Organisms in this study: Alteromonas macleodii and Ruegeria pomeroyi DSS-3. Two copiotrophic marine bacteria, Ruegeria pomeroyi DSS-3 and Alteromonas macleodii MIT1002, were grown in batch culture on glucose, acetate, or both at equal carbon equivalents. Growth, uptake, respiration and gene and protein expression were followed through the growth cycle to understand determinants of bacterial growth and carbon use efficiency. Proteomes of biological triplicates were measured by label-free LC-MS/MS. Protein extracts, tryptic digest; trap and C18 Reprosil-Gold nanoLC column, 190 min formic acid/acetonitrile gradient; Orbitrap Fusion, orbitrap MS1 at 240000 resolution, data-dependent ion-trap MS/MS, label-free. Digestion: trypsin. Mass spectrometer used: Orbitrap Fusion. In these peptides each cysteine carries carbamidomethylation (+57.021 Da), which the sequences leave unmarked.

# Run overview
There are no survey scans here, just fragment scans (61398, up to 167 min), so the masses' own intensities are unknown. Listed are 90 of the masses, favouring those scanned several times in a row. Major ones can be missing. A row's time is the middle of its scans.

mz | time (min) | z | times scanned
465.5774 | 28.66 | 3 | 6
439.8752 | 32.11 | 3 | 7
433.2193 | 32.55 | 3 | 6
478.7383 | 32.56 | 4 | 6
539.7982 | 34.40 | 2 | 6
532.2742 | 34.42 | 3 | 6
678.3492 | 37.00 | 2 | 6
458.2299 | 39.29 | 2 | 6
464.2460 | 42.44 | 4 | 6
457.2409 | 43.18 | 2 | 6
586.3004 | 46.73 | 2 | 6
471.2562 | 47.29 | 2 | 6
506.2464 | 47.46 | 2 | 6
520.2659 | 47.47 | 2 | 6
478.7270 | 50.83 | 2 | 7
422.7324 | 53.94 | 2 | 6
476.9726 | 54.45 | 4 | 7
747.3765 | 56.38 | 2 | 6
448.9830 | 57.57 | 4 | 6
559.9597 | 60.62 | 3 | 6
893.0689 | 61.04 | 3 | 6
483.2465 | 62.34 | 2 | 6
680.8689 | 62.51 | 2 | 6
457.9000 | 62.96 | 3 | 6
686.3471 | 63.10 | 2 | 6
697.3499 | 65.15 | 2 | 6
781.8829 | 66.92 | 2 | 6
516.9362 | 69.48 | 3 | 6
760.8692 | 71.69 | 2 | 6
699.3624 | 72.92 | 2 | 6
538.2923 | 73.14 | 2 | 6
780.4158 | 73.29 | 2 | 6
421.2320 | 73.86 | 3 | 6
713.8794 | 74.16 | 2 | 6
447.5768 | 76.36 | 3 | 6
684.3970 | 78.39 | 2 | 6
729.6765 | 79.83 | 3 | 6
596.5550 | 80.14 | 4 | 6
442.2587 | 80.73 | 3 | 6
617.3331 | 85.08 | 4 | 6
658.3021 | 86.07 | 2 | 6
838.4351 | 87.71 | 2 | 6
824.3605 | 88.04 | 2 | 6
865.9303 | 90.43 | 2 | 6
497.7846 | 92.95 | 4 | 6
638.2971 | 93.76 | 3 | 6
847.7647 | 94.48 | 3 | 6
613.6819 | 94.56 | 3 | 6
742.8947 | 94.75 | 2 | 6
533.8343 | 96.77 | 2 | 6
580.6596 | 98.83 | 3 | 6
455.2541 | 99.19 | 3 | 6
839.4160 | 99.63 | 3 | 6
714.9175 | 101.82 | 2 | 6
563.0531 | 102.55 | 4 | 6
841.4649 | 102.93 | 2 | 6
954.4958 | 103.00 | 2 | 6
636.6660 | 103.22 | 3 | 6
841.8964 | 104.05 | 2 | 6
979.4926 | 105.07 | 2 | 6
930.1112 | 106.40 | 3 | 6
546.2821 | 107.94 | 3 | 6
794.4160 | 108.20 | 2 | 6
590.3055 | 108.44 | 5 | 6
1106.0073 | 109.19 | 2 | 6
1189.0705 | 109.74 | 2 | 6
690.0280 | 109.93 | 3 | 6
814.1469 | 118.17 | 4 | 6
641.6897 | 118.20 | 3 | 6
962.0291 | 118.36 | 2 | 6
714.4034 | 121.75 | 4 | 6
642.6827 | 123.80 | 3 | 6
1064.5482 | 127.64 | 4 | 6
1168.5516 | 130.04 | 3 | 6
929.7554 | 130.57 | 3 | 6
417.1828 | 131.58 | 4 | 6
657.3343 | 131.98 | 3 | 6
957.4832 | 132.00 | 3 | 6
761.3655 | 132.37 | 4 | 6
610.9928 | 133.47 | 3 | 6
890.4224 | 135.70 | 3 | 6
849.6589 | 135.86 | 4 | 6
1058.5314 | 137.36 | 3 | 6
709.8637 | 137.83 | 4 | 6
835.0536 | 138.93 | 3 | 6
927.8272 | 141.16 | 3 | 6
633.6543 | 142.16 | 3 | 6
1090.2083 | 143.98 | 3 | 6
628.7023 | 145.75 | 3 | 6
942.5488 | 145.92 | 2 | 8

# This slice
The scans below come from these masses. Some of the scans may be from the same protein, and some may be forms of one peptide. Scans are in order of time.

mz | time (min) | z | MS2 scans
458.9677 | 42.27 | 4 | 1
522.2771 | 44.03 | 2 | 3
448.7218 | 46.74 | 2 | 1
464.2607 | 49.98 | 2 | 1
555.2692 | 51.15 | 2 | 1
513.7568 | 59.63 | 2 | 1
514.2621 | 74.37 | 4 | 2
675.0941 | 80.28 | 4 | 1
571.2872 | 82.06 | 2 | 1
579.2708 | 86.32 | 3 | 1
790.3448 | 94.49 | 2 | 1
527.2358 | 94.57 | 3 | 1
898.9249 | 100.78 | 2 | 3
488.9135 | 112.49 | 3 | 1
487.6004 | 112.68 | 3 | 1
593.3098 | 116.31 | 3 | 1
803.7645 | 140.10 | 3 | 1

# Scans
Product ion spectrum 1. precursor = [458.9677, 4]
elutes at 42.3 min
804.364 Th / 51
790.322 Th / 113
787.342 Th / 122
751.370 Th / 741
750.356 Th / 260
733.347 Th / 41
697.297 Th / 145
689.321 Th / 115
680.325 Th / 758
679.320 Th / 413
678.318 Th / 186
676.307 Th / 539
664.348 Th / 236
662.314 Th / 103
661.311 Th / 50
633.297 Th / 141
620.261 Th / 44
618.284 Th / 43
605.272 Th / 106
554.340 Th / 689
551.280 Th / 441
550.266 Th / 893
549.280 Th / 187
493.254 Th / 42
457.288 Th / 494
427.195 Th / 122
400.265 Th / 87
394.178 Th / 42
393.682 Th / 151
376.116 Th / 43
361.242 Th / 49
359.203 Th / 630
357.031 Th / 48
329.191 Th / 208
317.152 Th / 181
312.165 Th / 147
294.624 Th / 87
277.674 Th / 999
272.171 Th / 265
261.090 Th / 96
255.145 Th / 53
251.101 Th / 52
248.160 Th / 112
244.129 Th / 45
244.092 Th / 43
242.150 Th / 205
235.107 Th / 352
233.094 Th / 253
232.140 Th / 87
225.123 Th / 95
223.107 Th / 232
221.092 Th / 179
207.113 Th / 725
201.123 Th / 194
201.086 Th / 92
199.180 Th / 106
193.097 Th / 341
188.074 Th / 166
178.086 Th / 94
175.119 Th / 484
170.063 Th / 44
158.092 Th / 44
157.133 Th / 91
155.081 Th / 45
Potential peptides: {"MEDIDKTSDGADPGKPR with an M+1 precursor": "probable, 90%"}
Protein: AsmA-like C-terminal domain-containing protein (SPO2227, Q5LRA2)
Ions assigned:
y1 +R: 175.119
y2 +P: 272.171
y3 +K: 400.265
y4 +G: 457.288
y5 +P: 554.340
y5++: 277.674
b2 +ME: 261.090
b3 +D: 376.116
y1-NH3: 158.092
y2-NH3: 255.145
a2: 233.094
int(DGA): 244.092

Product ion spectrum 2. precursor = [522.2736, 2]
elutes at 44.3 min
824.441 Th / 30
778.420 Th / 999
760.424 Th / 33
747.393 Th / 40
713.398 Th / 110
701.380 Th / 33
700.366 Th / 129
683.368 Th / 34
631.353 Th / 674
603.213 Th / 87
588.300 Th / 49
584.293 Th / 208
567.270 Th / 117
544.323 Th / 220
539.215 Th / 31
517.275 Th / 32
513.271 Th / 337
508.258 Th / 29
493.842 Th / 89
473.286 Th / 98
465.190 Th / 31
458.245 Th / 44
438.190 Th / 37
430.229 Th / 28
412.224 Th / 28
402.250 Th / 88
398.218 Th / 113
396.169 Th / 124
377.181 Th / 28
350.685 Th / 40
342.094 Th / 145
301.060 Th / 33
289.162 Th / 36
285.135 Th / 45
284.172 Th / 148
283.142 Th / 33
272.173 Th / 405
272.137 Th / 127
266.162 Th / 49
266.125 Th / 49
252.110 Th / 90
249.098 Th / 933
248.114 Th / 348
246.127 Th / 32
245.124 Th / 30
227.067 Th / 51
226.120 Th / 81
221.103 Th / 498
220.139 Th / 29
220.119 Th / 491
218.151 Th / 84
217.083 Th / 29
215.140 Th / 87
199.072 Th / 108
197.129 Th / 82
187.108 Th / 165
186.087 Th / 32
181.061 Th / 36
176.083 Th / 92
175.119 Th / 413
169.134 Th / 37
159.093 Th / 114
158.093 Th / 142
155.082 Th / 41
Potential peptides: {"QHFSAAINR": "secure, 99%"}
Protein: Outer membrane protein assembly factor BamD (bamD, Q5LU52)
Ions assigned:
y1 +R: 175.119
y2 +N: 289.162
y3 +I: 402.250
y4 +A: 473.286
y5 +A: 544.323
y6 +S: 631.353
y7 +F: 778.420
y8++ +H: 458.245
b2 +QH: 266.125
y1-NH3: 158.093
y2-NH3: 272.137
b2-H2O: 248.114
b2-NH3: 249.098
b3-NH3: 396.169
p-H2O++: 513.271
int(HF): 285.135
int(FSAA): 377.181

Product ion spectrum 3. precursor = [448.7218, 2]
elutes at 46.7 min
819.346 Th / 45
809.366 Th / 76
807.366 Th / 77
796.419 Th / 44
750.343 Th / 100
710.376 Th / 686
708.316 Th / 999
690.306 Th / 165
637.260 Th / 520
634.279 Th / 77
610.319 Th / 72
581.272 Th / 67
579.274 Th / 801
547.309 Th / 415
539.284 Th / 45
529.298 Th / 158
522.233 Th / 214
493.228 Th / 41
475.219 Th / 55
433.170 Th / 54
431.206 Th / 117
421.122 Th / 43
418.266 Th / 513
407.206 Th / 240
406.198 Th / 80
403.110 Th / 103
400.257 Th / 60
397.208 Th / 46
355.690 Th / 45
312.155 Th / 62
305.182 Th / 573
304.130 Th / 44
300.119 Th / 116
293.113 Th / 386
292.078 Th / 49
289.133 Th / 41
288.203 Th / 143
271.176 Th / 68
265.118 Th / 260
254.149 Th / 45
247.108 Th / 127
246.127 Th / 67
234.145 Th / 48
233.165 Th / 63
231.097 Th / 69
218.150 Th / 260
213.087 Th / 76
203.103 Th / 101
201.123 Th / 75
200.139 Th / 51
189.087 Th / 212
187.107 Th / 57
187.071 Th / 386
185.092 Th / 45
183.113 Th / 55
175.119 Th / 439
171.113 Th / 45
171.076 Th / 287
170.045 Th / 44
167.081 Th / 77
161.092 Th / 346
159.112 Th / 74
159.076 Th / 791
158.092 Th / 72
Potential peptides: {"GEYELSAK": "secure, 99%"}
Protein: Outer membrane protein assembly factor BamD (bamD, Q5LU52)
Ions assigned:
y2 +AK: 218.150
y3 +S: 305.182
y4 +L: 418.266
y5 +E: 547.309
y6 +Y: 710.376
y6++: 355.690
b2 +GE: 187.071
y2-H2O: 200.139
y2-NH3: 201.123
y4-H2O: 400.257
y5-H2O: 529.298
a2: 159.076
int(YEL): 406.198
int(YELS): 493.228
Further peaks fit a co-eluting peptide: SGLDDTMR (2+), giving y1 175.119, y3 407.206, y4 522.233, y5 637.260, y6 750.343, y7 807.366

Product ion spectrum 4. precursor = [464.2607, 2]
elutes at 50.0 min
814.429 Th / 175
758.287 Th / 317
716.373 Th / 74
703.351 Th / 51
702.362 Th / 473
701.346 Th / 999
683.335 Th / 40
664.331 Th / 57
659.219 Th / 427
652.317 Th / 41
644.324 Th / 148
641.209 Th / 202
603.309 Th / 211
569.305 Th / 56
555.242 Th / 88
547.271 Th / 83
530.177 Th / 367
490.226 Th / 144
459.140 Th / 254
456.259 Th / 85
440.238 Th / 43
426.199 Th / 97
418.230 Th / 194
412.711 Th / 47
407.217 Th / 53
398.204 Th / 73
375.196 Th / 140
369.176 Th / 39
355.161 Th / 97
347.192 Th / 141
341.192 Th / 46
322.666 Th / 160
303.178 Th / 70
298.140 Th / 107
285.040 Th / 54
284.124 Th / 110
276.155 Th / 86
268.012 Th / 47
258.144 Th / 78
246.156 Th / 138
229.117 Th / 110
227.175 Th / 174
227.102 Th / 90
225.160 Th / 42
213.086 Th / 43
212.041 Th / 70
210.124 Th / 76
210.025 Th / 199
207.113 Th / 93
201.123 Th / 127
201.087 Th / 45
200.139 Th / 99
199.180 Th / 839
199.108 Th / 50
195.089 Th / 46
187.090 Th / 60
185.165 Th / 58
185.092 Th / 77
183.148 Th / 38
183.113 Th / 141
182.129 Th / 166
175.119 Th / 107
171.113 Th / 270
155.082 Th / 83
Potential peptides: {"LLGPEAAEK": "secure, 99%"}
Protein: ThiJ/PfpI family protein (SPOA0286, Q5LKU3)
Ions assigned:
y2 +EK: 276.155
y3 +A: 347.192
y4 +A: 418.230
y5 +E: 547.271
y6 +P: 644.324
y6++: 322.666
y7 +G: 701.346
y8 +L: 814.429
b2 +LL: 227.175
y2-H2O: 258.144
y7-H2O: 683.335
a2: 199.180
int(GPE): 284.124
int(PEA): 298.140
int(GPEA): 355.161
int(PEAA): 369.176

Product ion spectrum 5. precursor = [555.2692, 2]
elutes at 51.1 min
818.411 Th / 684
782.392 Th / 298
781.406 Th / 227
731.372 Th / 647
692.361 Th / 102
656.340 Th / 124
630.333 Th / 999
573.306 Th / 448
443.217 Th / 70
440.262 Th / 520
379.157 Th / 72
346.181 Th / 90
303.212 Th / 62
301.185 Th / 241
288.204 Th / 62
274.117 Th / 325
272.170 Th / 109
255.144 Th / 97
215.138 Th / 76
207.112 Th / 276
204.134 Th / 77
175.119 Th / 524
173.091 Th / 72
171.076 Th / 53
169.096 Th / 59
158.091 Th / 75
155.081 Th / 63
Potential peptides: {"GSFSTGGGLNGR": "secure, 99%"}
Protein: AsmA-like C-terminal domain-containing protein (SPO2227, Q5LRA2)
Ions assigned:
y1 +R: 175.119
y3 +NG: 346.181
y6 +GGL: 573.306
y7 +G: 630.333
y8 +T: 731.372
y9 +S: 818.411
b4: 379.157
y1-NH3: 158.091
b3-H2O: 274.117

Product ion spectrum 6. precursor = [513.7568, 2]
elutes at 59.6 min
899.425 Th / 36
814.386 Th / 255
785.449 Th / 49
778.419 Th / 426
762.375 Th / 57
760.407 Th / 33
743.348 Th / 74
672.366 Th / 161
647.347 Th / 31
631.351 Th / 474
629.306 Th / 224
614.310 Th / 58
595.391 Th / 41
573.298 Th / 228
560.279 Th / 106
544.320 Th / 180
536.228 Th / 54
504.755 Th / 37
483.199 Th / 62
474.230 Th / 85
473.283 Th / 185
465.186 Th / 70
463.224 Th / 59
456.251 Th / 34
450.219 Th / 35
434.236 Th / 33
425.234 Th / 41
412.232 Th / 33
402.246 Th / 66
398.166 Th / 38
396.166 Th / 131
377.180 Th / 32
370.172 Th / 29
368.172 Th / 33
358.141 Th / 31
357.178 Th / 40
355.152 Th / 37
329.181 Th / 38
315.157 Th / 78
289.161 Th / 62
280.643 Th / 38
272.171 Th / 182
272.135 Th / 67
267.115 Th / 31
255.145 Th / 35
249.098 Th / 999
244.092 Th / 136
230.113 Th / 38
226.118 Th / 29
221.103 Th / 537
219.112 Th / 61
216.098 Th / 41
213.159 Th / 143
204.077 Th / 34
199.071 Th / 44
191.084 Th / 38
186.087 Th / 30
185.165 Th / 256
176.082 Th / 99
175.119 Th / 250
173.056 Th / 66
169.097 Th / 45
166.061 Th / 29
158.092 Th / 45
Relative to scan 2, the neutral mass is about 17.03 Da lighter. Recurring here: scan 2's y1, y2, y3, y4, y5, y6 and y7. Shifted by that mass: that scan's b2 to 249.098.
Potential peptides: {"[Gln->pyro-Glu]-QHFSAAINR": "secure, 99%"}
Protein: Outer membrane protein assembly factor BamD (bamD, Q5LU52)
Ions assigned:
y1 +R: 175.119
y2 +N: 289.161
y3 +I: 402.246
y4 +A: 473.283
y5 +A: 544.320
y6 +S: 631.351
y7 +F: 778.419
b2 +[Gln->pyro-Glu]-QH: 249.098
b3 +F: 396.166
b4 +S: 483.199
y1-NH3: 158.092
y2-NH3: 272.135
y4-NH3: 456.251
y7-H2O: 760.407
b4-H2O: 465.186
b5-H2O: 536.228
a2: 221.103
a3: 368.172
p-H2O++: 504.755
int(SAA): 230.113
int(FSAA): 377.180

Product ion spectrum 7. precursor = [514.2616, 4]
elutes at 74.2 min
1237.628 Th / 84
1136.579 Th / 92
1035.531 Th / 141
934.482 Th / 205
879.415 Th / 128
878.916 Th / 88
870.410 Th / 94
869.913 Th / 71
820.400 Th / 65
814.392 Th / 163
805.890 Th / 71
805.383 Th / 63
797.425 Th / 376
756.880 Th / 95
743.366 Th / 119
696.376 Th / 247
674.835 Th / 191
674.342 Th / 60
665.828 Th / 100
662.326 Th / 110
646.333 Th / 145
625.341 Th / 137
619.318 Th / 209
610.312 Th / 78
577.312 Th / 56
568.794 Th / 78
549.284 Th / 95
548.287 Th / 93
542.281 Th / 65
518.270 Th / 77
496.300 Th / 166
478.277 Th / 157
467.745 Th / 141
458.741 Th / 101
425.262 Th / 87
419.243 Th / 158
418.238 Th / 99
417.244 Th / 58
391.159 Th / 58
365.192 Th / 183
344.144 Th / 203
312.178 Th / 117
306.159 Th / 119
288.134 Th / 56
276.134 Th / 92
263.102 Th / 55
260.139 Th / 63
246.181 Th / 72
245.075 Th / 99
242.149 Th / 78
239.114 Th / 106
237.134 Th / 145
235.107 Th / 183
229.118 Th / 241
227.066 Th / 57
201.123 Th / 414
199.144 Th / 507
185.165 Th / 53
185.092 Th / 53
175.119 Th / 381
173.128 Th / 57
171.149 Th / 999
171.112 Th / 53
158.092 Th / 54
Potential peptides: {"VVVEDFQTTTHTAEALHR": "secure, 99%"}
Protein: Outer membrane protein assembly factor BamD (bamD, Q5LU52)
Ions assigned:
y1 +R: 175.119
y2 +H: 312.178
y3 +L: 425.262
y4 +A: 496.300
y5 +E: 625.341
y6 +A: 696.376
y7 +T: 797.425
y8 +H: 934.482
y8++: 467.745
y9 +T: 1035.531
y9++: 518.270
y10 +T: 1136.579
y10++: 568.794
y11 +T: 1237.628
y11++: 619.318
y13++ +FQ: 756.880
y14++ +D: 814.392
y15++ +E: 878.916
b2 +VV: 199.144
b5 +VED: 542.281
y1-NH3: 158.092
y8-H2O++: 458.741
y11-H2O++: 610.312
y12-H2O++: 674.342
y12-NH3++: 674.835
y14-H2O++: 805.383
y15-H2O++: 869.913
a2: 171.149
int(VE-CO): 201.123
int(ED-H2O): 227.066
int(VE): 229.118
int(DF-CO): 235.107
int(TH): 239.114
int(ED): 245.075
int(DF): 263.102
int(FQ): 276.134
int(VED): 344.144
int(DFQ): 391.159
y14-H2O++ isotope: 805.890
y15-H2O++ isotope: 870.410
y15++ isotope: 879.415

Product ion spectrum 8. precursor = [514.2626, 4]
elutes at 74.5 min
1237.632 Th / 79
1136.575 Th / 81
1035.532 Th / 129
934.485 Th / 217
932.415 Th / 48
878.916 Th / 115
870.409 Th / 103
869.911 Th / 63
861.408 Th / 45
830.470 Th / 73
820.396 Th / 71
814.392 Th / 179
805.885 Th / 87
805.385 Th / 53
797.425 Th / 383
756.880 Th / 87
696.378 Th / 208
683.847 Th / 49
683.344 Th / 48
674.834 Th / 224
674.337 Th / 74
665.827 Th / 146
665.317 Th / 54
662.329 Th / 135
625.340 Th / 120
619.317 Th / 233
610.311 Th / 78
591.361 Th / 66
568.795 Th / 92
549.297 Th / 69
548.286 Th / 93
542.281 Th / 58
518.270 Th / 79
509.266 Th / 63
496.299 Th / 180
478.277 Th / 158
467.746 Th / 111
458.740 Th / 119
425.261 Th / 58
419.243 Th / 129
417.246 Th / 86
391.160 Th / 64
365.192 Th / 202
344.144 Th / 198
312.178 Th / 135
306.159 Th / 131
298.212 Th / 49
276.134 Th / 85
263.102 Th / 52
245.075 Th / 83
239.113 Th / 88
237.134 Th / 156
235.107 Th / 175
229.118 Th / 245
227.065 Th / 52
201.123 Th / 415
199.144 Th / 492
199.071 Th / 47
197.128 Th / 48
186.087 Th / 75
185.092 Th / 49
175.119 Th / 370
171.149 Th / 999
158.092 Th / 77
The same precursor as scan 7 and at about the same time. Recurring here: scan 7's y9++, y10, y10++, y11, y11++, y13++, y14++ and y15++.
Potential peptides: {"VVVEDFQTTTHTAEALHR": "secure, 99%"}
Protein: Outer membrane protein assembly factor BamD (bamD, Q5LU52)
Ions assigned:
y1 +R: 175.119
y2 +H: 312.178
y3 +L: 425.261
y4 +A: 496.299
y5 +E: 625.340
y6 +A: 696.378
y7 +T: 797.425
y8 +H: 934.485
y8++: 467.746
y9 +T: 1035.532
y9++: 518.270
y10 +T: 1136.575
y10++: 568.795
y11 +T: 1237.632
y11++: 619.317
y12++ +Q: 683.344
y13++ +F: 756.880
y14++ +D: 814.392
y15++ +E: 878.916
b2 +VV: 199.144
b3 +V: 298.212
b5 +ED: 542.281
y1-NH3: 158.092
y8-H2O++: 458.740
y9-H2O++: 509.266
y11-H2O++: 610.311
y12-H2O++: 674.337
y12-NH3++: 674.834
y14-H2O++: 805.385
y14-NH3++: 805.885
y15-H2O++: 869.911
y15-NH3++: 870.409
a2: 171.149
int(VE-CO): 201.123
int(ED-H2O): 227.065
int(VE): 229.118
int(DF-CO): 235.107
int(TH): 239.113
int(ED): 245.075
int(DF): 263.102
int(FQ): 276.134
int(VED): 344.144
int(DFQ): 391.160
y12++ isotope: 683.847

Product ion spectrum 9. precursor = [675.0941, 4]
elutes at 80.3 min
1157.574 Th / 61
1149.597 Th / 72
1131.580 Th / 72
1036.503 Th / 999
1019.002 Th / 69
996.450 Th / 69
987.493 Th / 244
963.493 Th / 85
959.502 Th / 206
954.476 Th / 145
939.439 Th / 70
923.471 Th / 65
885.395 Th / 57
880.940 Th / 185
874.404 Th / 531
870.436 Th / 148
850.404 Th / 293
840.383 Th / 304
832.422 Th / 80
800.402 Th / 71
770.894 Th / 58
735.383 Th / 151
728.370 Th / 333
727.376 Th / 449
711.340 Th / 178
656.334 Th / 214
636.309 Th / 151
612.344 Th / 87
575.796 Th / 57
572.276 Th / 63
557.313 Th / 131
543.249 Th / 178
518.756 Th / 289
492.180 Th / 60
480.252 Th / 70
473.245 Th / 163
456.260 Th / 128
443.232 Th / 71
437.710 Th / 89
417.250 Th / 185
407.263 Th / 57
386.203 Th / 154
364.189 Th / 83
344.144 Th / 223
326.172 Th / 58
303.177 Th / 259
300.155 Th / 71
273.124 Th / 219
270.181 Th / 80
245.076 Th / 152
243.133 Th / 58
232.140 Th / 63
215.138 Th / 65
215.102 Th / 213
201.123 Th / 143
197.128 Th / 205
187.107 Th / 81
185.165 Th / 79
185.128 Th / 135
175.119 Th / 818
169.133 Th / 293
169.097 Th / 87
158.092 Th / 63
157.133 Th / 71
Potential peptides: no peptide assigned

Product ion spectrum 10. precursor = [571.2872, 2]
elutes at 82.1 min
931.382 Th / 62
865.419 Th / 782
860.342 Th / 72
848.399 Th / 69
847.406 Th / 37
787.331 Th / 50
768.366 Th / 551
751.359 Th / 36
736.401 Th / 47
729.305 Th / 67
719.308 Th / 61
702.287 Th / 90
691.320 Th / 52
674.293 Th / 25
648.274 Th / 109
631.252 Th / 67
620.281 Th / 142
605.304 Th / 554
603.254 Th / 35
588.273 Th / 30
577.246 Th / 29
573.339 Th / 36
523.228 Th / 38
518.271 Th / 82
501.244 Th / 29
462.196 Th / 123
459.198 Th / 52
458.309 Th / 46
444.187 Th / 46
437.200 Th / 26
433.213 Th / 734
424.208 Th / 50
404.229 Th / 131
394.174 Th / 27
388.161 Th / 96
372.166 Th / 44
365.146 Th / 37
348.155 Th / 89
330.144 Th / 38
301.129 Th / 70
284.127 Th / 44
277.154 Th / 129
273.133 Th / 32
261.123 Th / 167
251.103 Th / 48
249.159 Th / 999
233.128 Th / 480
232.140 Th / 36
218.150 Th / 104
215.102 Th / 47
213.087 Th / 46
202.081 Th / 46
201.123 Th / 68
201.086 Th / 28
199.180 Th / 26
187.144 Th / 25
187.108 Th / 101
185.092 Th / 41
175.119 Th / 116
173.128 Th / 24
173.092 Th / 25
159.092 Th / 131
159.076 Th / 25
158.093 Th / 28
Potential peptides: {"LYPYSNWAK": "secure, 99%"}
Protein: Outer membrane protein assembly factor BamD (bamD, Q5LU52)
Ions assigned:
y2 +AK: 218.150
y3 +W: 404.229
y4 +N: 518.271
y5 +S: 605.304
y6 +Y: 768.366
y7 +P: 865.419
y7++: 433.213
b2 +LY: 277.154
y2-NH3: 201.123
y4-NH3: 501.244
y5-NH3: 588.273
y7-H2O: 847.406
y7-NH3: 848.399
y7-H2O++: 424.208
a2: 249.159
int(SN): 202.081
int(YP-CO): 233.128
int(YS): 251.103
int(YP): 261.123
int(NW-CO): 273.133
int(NW): 301.129
int(PYS-H2O): 330.144
int(PYS): 348.155
int(YSN): 365.146
int(NWA): 372.166
int(SNW): 388.161
int(SNWA): 459.198
int(PYSN): 462.196
int(PYSNW): 648.274
W immonium: 159.092

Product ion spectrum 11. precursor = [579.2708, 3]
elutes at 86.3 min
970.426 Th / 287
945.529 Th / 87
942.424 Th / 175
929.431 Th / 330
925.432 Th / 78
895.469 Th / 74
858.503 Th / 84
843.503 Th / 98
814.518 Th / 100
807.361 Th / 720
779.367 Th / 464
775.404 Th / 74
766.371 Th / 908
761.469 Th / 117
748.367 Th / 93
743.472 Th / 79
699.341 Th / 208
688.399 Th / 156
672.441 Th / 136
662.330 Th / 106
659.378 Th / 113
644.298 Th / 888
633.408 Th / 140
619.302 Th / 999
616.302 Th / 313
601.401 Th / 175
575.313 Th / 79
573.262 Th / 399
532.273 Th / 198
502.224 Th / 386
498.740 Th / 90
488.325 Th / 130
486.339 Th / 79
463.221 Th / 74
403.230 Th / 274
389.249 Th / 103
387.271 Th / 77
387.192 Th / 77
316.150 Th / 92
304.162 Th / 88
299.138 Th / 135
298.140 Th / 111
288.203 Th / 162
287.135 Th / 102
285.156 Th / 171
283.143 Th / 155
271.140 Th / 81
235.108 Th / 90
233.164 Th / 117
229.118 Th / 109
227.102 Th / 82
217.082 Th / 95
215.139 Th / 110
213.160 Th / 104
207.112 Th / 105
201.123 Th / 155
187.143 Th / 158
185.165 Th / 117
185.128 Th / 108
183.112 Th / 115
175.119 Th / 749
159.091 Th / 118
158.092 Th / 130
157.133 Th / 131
Potential peptides: {"RTEDAAYYFSEVER": "secure, 99%"}
Protein: Outer membrane protein assembly factor BamD (bamD, Q5LU52)
Ions assigned:
y1 +R: 175.119
y2 +E: 304.162
y3 +V: 403.230
y4 +E: 532.273
y5 +S: 619.302
y6 +F: 766.371
y7 +Y: 929.431
b4: 502.224
b5 +A: 573.262
b5++: 287.135
b6 +A: 644.298
b7 +Y: 807.361
b8 +Y: 970.426
y1-NH3: 158.092
y6-H2O: 748.367
a6: 616.302
a7: 779.367
a8: 942.424
int(EV-CO): 201.123
int(AY-CO): 207.112
int(SE): 217.082
int(EV): 229.118
int(AY): 235.108
int(SEV-H2O): 298.140
int(SEV): 316.150
int(FSEV): 463.221

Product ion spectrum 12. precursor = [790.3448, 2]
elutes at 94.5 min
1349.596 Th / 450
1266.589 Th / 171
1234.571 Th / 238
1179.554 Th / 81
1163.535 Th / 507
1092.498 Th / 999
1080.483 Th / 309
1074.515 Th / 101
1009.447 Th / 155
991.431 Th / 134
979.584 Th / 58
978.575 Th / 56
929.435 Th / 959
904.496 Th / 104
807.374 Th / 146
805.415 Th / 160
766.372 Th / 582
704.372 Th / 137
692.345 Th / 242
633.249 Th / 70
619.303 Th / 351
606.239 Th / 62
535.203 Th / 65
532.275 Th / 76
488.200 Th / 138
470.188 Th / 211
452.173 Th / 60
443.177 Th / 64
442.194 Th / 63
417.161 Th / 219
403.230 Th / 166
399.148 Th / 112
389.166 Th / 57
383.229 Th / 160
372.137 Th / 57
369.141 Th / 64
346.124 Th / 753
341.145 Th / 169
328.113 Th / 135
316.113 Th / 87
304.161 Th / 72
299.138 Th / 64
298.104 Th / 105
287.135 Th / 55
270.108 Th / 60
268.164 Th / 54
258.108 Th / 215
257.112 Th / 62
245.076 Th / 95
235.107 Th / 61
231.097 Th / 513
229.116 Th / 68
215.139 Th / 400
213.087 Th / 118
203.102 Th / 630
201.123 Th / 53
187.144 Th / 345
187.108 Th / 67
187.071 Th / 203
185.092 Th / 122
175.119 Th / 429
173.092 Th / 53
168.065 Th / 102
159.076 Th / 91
Relative to scan 11, the neutral mass is about 156.12 Da lighter. Shared peaks include scan 11's y1, y2, y3, y4, y5, y6 and y7.
Potential peptides: {"TEDAAYYFSEVER": "secure, 99%"}
Protein: Outer membrane protein assembly factor BamD (bamD, Q5LU52)
Ions assigned:
y1 +R: 175.119
y2 +E: 304.161
y3 +V: 403.230
y4 +E: 532.275
y5 +S: 619.303
y6 +F: 766.372
y7 +Y: 929.435
y8 +Y: 1092.498
y9 +A: 1163.535
y10 +A: 1234.571
y11 +D: 1349.596
b2 +TE: 231.097
b3 +D: 346.124
b4 +A: 417.161
b5 +A: 488.200
y2-NH3: 287.135
b2-H2O: 213.087
b3-H2O: 328.113
b4-H2O: 399.148
b5-H2O: 470.188
b6-H2O: 633.249
a2: 203.102
a4: 389.166
int(DA-CO): 159.076
int(DA): 187.071
int(EV-CO): 201.123
int(EV): 229.116
int(AY): 235.107
int(ED): 245.076
int(DAA): 258.108
int(EDA-H2O): 298.104
int(EDA): 316.113

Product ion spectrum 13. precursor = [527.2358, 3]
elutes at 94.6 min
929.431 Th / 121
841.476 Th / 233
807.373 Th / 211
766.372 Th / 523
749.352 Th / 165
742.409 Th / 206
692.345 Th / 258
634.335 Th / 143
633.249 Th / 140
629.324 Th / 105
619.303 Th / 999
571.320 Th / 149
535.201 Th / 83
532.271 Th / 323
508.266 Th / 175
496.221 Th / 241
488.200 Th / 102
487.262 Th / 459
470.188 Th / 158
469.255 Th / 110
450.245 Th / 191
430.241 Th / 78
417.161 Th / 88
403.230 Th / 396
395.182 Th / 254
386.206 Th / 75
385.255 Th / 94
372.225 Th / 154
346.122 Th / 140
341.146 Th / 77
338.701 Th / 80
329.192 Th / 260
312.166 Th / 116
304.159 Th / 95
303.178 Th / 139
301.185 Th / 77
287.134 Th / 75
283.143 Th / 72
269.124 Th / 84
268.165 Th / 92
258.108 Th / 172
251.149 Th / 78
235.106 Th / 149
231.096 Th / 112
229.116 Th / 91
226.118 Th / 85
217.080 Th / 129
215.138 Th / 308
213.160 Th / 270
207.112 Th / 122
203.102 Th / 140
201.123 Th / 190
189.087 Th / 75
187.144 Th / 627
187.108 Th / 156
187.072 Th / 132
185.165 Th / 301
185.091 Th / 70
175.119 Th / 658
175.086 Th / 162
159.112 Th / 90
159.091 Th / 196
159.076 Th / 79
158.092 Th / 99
Same neutral mass as scan 12, in a different charge state and at about the same time. The peaks in common include that scan's b5, y1, y2, y3, y4, y5, y6 and y7.
Potential peptides: {"TEDAAYYFSEVER": "secure, 99%"}
Protein: Outer membrane protein assembly factor BamD (bamD, Q5LU52)
Ions assigned:
y1 +R: 175.119
y2 +E: 304.159
y3 +V: 403.230
y4 +E: 532.271
y5 +S: 619.303
y6 +F: 766.372
y7 +Y: 929.431
b2 +TE: 231.096
b3 +D: 346.122
b4 +A: 417.161
b5 +A: 488.200
y1-NH3: 158.092
y2-NH3: 287.134
y3-NH3: 386.206
y6-NH3: 749.352
b5-H2O: 470.188
b6-H2O: 633.249
a2: 203.102
int(DAA): 258.108
Further peaks fit a co-eluting peptide: VLVLEDIPR (2+), giving b2 213.160, y3 385.255, y5 629.324, y6 742.409, y7 841.476

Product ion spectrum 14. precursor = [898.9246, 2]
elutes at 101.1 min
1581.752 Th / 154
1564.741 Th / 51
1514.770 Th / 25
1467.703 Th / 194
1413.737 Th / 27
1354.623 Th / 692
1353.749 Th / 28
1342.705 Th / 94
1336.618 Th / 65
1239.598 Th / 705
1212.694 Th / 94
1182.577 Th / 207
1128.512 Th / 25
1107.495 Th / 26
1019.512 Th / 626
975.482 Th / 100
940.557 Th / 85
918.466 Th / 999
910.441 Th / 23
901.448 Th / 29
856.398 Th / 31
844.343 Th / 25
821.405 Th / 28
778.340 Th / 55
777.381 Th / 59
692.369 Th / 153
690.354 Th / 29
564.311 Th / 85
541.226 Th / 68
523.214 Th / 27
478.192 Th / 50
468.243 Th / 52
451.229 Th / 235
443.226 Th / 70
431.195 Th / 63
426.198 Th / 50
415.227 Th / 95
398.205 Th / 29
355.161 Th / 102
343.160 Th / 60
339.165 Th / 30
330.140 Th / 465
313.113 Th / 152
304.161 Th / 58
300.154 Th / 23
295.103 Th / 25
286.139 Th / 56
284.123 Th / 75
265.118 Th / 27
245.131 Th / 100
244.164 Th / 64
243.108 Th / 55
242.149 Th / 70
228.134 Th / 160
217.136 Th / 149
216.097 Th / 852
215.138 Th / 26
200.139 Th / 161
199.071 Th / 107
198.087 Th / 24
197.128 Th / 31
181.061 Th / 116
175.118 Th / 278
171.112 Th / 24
Potential peptides: {"SQNLDGYTPEQIFER": "secure, 99%"}
Protein: Outer membrane protein assembly factor BamD (bamD, Q5LU52)
Ions assigned:
y1 +R: 175.118
y2 +E: 304.161
y3 +F: 451.229
y4 +I: 564.311
y5 +Q: 692.369
y6 +E: 821.405
y7 +P: 918.466
y8 +T: 1019.512
y9 +Y: 1182.577
y10 +G: 1239.598
y11 +D: 1354.623
y12 +L: 1467.703
y13 +N: 1581.752
b2 +SQ: 216.097
b3 +N: 330.140
b4 +L: 443.226
b7 +DGY: 778.340
y7-NH3: 901.448
y11-H2O: 1336.618
b2-H2O: 198.087
b2-NH3: 199.071
b3-NH3: 313.113
b4-NH3: 426.198
b5-NH3: 541.226
a4: 415.227
int(NL-CO): 200.139
int(NL): 228.134
int(QI): 242.149
int(QN): 243.108
int(YT): 265.118
int(LDG): 286.139
int(NLD): 343.160
int(PEQ): 355.161
int(PEQI): 468.243

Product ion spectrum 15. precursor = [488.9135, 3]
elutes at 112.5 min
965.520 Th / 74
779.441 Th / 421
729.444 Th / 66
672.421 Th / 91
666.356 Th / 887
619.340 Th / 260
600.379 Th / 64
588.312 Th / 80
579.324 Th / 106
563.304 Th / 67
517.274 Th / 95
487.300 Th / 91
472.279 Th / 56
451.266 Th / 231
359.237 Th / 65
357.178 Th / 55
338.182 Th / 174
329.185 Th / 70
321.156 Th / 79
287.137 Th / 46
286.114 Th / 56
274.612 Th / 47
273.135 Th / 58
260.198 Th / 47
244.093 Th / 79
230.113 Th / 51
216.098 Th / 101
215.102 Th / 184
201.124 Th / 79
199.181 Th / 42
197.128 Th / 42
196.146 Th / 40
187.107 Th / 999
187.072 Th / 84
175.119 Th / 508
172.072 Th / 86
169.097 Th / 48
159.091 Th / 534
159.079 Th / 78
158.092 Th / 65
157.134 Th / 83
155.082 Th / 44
Potential peptides: {"DVGNNWLSQIYR": "secure, 99%"}
Protein: Outer membrane protein assembly factor BamD (bamD, Q5LU52)
Ions assigned:
y1 +R: 175.119
y2 +Y: 338.182
y3 +I: 451.266
y4 +Q: 579.324
y5 +S: 666.356
y6 +L: 779.441
y7 +W: 965.520
b2 +DV: 215.102
y1-NH3: 158.092
y2-NH3: 321.156
a2: 187.107
int(GN): 172.072
int(LS): 201.124
int(SQ): 216.098
int(GNN): 286.114
W immonium: 159.091

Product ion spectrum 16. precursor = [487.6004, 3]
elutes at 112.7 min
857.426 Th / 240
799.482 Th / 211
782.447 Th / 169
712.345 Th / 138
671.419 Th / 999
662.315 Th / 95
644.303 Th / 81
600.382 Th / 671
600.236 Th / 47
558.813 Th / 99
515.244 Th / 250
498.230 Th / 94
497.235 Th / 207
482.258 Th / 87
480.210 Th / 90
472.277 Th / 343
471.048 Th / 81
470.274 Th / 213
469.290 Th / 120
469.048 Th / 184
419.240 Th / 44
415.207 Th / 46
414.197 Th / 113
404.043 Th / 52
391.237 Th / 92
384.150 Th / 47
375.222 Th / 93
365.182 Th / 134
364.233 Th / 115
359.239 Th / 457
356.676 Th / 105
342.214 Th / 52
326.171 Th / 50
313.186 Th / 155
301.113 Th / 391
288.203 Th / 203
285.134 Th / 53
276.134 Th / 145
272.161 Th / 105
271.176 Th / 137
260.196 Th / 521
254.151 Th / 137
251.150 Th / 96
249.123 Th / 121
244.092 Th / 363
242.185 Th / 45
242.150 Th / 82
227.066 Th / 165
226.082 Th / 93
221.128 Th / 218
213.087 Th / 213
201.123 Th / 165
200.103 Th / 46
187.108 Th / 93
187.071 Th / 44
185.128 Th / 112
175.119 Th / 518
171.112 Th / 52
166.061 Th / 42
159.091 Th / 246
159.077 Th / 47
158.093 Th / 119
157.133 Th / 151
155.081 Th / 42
Potential peptides: {"DQGLTFQALQALR": "secure, 99%"}
Protein: Outer membrane protein assembly factor BamD (bamD, Q5LU52)
Ions assigned:
y1 +R: 175.119
y2 +L: 288.203
y3 +A: 359.239
y5 +LQ: 600.382
y6 +A: 671.419
y7 +Q: 799.482
b2 +DQ: 244.092
b3 +G: 301.113
b4 +L: 414.197
b5 +T: 515.244
b6 +F: 662.315
y1-NH3: 158.093
y2-NH3: 271.176
y3-NH3: 342.214
y4-H2O: 469.290
y4-NH3: 470.274
y7-NH3: 782.447
b2-H2O: 226.082
b2-NH3: 227.066
b5-H2O: 497.235
b6-H2O: 644.303
int(AL-CO): 157.133
int(GL): 171.112
int(AL): 185.128
int(QA): 200.103
int(TF-CO): 221.128
int(LQ): 242.150
int(TF): 249.123
int(GLT-H2O): 254.151
int(GLT): 272.161
int(FQ): 276.134
int(QAL): 313.186

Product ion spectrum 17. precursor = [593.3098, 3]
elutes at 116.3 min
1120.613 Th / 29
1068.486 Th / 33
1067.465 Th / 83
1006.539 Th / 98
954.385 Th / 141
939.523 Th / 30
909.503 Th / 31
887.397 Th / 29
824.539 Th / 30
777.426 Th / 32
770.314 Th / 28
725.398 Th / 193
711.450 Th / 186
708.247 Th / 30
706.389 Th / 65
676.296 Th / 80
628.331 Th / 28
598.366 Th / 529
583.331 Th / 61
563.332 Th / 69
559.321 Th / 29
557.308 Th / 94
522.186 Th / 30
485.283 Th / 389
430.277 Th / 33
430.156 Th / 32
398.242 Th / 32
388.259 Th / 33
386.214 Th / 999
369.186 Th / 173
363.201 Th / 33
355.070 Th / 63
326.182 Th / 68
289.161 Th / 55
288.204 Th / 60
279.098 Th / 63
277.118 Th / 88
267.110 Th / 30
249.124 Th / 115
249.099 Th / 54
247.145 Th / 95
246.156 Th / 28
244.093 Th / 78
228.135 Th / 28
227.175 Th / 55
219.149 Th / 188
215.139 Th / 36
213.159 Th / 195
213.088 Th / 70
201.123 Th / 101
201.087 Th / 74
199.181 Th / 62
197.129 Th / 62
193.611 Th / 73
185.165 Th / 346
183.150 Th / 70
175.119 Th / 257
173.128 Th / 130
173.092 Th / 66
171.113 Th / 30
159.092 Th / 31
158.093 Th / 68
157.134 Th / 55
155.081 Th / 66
Potential peptides: {"VFADGADYDLLLVPGGR": "secure, 99%"}
Protein: ThiJ/PfpI family protein (SPOA0286, Q5LKU3)
Ions assigned:
y1 +R: 175.119
y3 +GG: 289.161
y4 +P: 386.214
y4++: 193.611
y5 +V: 485.283
y6 +L: 598.366
y7 +L: 711.450
y8 +L: 824.539
b2 +VF: 247.145
b7: 676.296
b9 +YD: 954.385
b10 +L: 1067.465
y1-NH3: 158.093
y4-NH3: 369.186
a2: 219.149
int(PG): 155.081
int(LV-CO): 185.165
int(VP): 197.129
int(LL-CO): 199.181
int(LV): 213.159
int(LL): 227.175
int(ADG): 244.093
int(DY): 279.098

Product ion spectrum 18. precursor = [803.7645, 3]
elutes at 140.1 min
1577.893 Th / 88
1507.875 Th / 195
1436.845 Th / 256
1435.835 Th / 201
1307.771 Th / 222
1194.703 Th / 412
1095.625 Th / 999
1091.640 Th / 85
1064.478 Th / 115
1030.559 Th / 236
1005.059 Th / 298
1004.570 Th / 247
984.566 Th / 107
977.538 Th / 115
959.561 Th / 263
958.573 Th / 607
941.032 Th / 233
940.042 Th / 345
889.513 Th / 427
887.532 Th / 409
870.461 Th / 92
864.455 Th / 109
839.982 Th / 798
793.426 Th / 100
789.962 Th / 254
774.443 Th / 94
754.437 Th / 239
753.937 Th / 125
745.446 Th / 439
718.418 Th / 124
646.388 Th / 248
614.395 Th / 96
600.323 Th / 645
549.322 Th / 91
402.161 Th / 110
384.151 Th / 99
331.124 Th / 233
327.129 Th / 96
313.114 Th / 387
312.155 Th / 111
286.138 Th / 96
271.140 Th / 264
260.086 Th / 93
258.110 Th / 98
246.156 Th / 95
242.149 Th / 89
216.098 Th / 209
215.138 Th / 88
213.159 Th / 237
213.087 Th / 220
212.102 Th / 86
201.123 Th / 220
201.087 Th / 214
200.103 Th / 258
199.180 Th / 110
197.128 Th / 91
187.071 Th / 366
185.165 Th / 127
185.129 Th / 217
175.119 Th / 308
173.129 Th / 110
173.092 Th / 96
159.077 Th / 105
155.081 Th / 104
Potential peptides: {"ADSGAETVTAAGALVHALQTLGVTR": "secure, 99%"}
Protein: Asp/Glu/Hydantoin racemase family protein (SPO1698, Q5LSR8)
Ions assigned:
y1 +R: 175.119
y6: 646.388
y7 +Q: 774.443
y8 +L: 887.532
y9 +A: 958.573
y10 +H: 1095.625
y11 +V: 1194.703
y12 +L: 1307.771
y14 +GA: 1435.835
y14++: 718.418
y15++ +A: 753.937
y16 +A: 1577.893
y17++ +T: 839.982
y18++ +V: 889.513
y19++ +T: 940.042
y20++ +E: 1004.570
b2 +AD: 187.071
b4 +SG: 331.124
b5 +A: 402.161
b4-H2O: 313.114
b5-H2O: 384.151
a2: 159.077
int(TA-H2O): 155.081
int(TA): 173.092
int(TV-CO): 173.129
int(AL): 185.129
int(LV-CO): 185.165
int(TL-H2O): 197.128
int(AAG): 200.103
int(AE): 201.087
int(TV): 201.123
int(LV): 213.159
int(TL): 215.138
int(SGA): 216.098
int(LQ): 242.149
int(GAE): 258.110
int(DSG): 260.086
int(AAGA): 271.140
y14 isotope: 1436.845

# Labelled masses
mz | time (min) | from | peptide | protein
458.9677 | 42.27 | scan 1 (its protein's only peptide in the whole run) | MEDIDKTSDGADPGKPR with an M+1 precursor | AsmA-like C-terminal domain-containing protein (Q5LRA2) (rests on one peptide)
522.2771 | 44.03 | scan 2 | QHFSAAINR | bamD
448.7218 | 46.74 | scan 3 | GEYELSAK | bamD
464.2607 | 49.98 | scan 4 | LLGPEAAEK | ThiJ/PfpI family protein (Q5LKU3)
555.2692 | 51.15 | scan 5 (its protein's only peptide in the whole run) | GSFSTGGGLNGR | AsmA-like C-terminal domain-containing protein (Q5LRA2) (rests on one peptide)
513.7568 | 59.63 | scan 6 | [Gln->pyro-Glu]-QHFSAAINR | bamD
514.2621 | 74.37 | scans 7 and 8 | VVVEDFQTTTHTAEALHR | bamD
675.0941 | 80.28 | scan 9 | no label | -
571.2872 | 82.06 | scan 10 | LYPYSNWAK | bamD
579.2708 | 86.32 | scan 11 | RTEDAAYYFSEVER | bamD
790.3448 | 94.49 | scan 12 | TEDAAYYFSEVER | bamD
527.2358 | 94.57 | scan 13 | TEDAAYYFSEVER | bamD
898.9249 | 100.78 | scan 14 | SQNLDGYTPEQIFER | bamD
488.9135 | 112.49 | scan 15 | DVGNNWLSQIYR | bamD
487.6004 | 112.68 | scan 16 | DQGLTFQALQALR | bamD
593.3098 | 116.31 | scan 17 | VFADGADYDLLLVPGGR | ThiJ/PfpI family protein (Q5LKU3)
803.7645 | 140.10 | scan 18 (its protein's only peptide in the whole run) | ADSGAETVTAAGALVHALQTLGVTR | Asp/Glu/Hydantoin racemase family protein (Q5LSR8) (rests on one peptide)

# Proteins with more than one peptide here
- Scans 1 and 5: 2 peptides of AsmA-like C-terminal domain-containing protein (SPO2227, Q5LRA2). These scans cover residues 1-17 and 879-890 of its 1140 residues.
- Scans 2, 3, 6, 7, 8, 10, 11, 12, 13, 14, 15 and 16: 9 peptides of Outer membrane protein assembly factor BamD (bamD, Q5LU52). These scans cover residues 35-80, 137-149, 190-198, 201-218 and 265-276 of its 284 residues.
- Scans 4 and 17: 2 peptides of ThiJ/PfpI family protein (SPOA0286, Q5LKU3). These scans cover residues 56-72 and 169-177 of its 201 residues.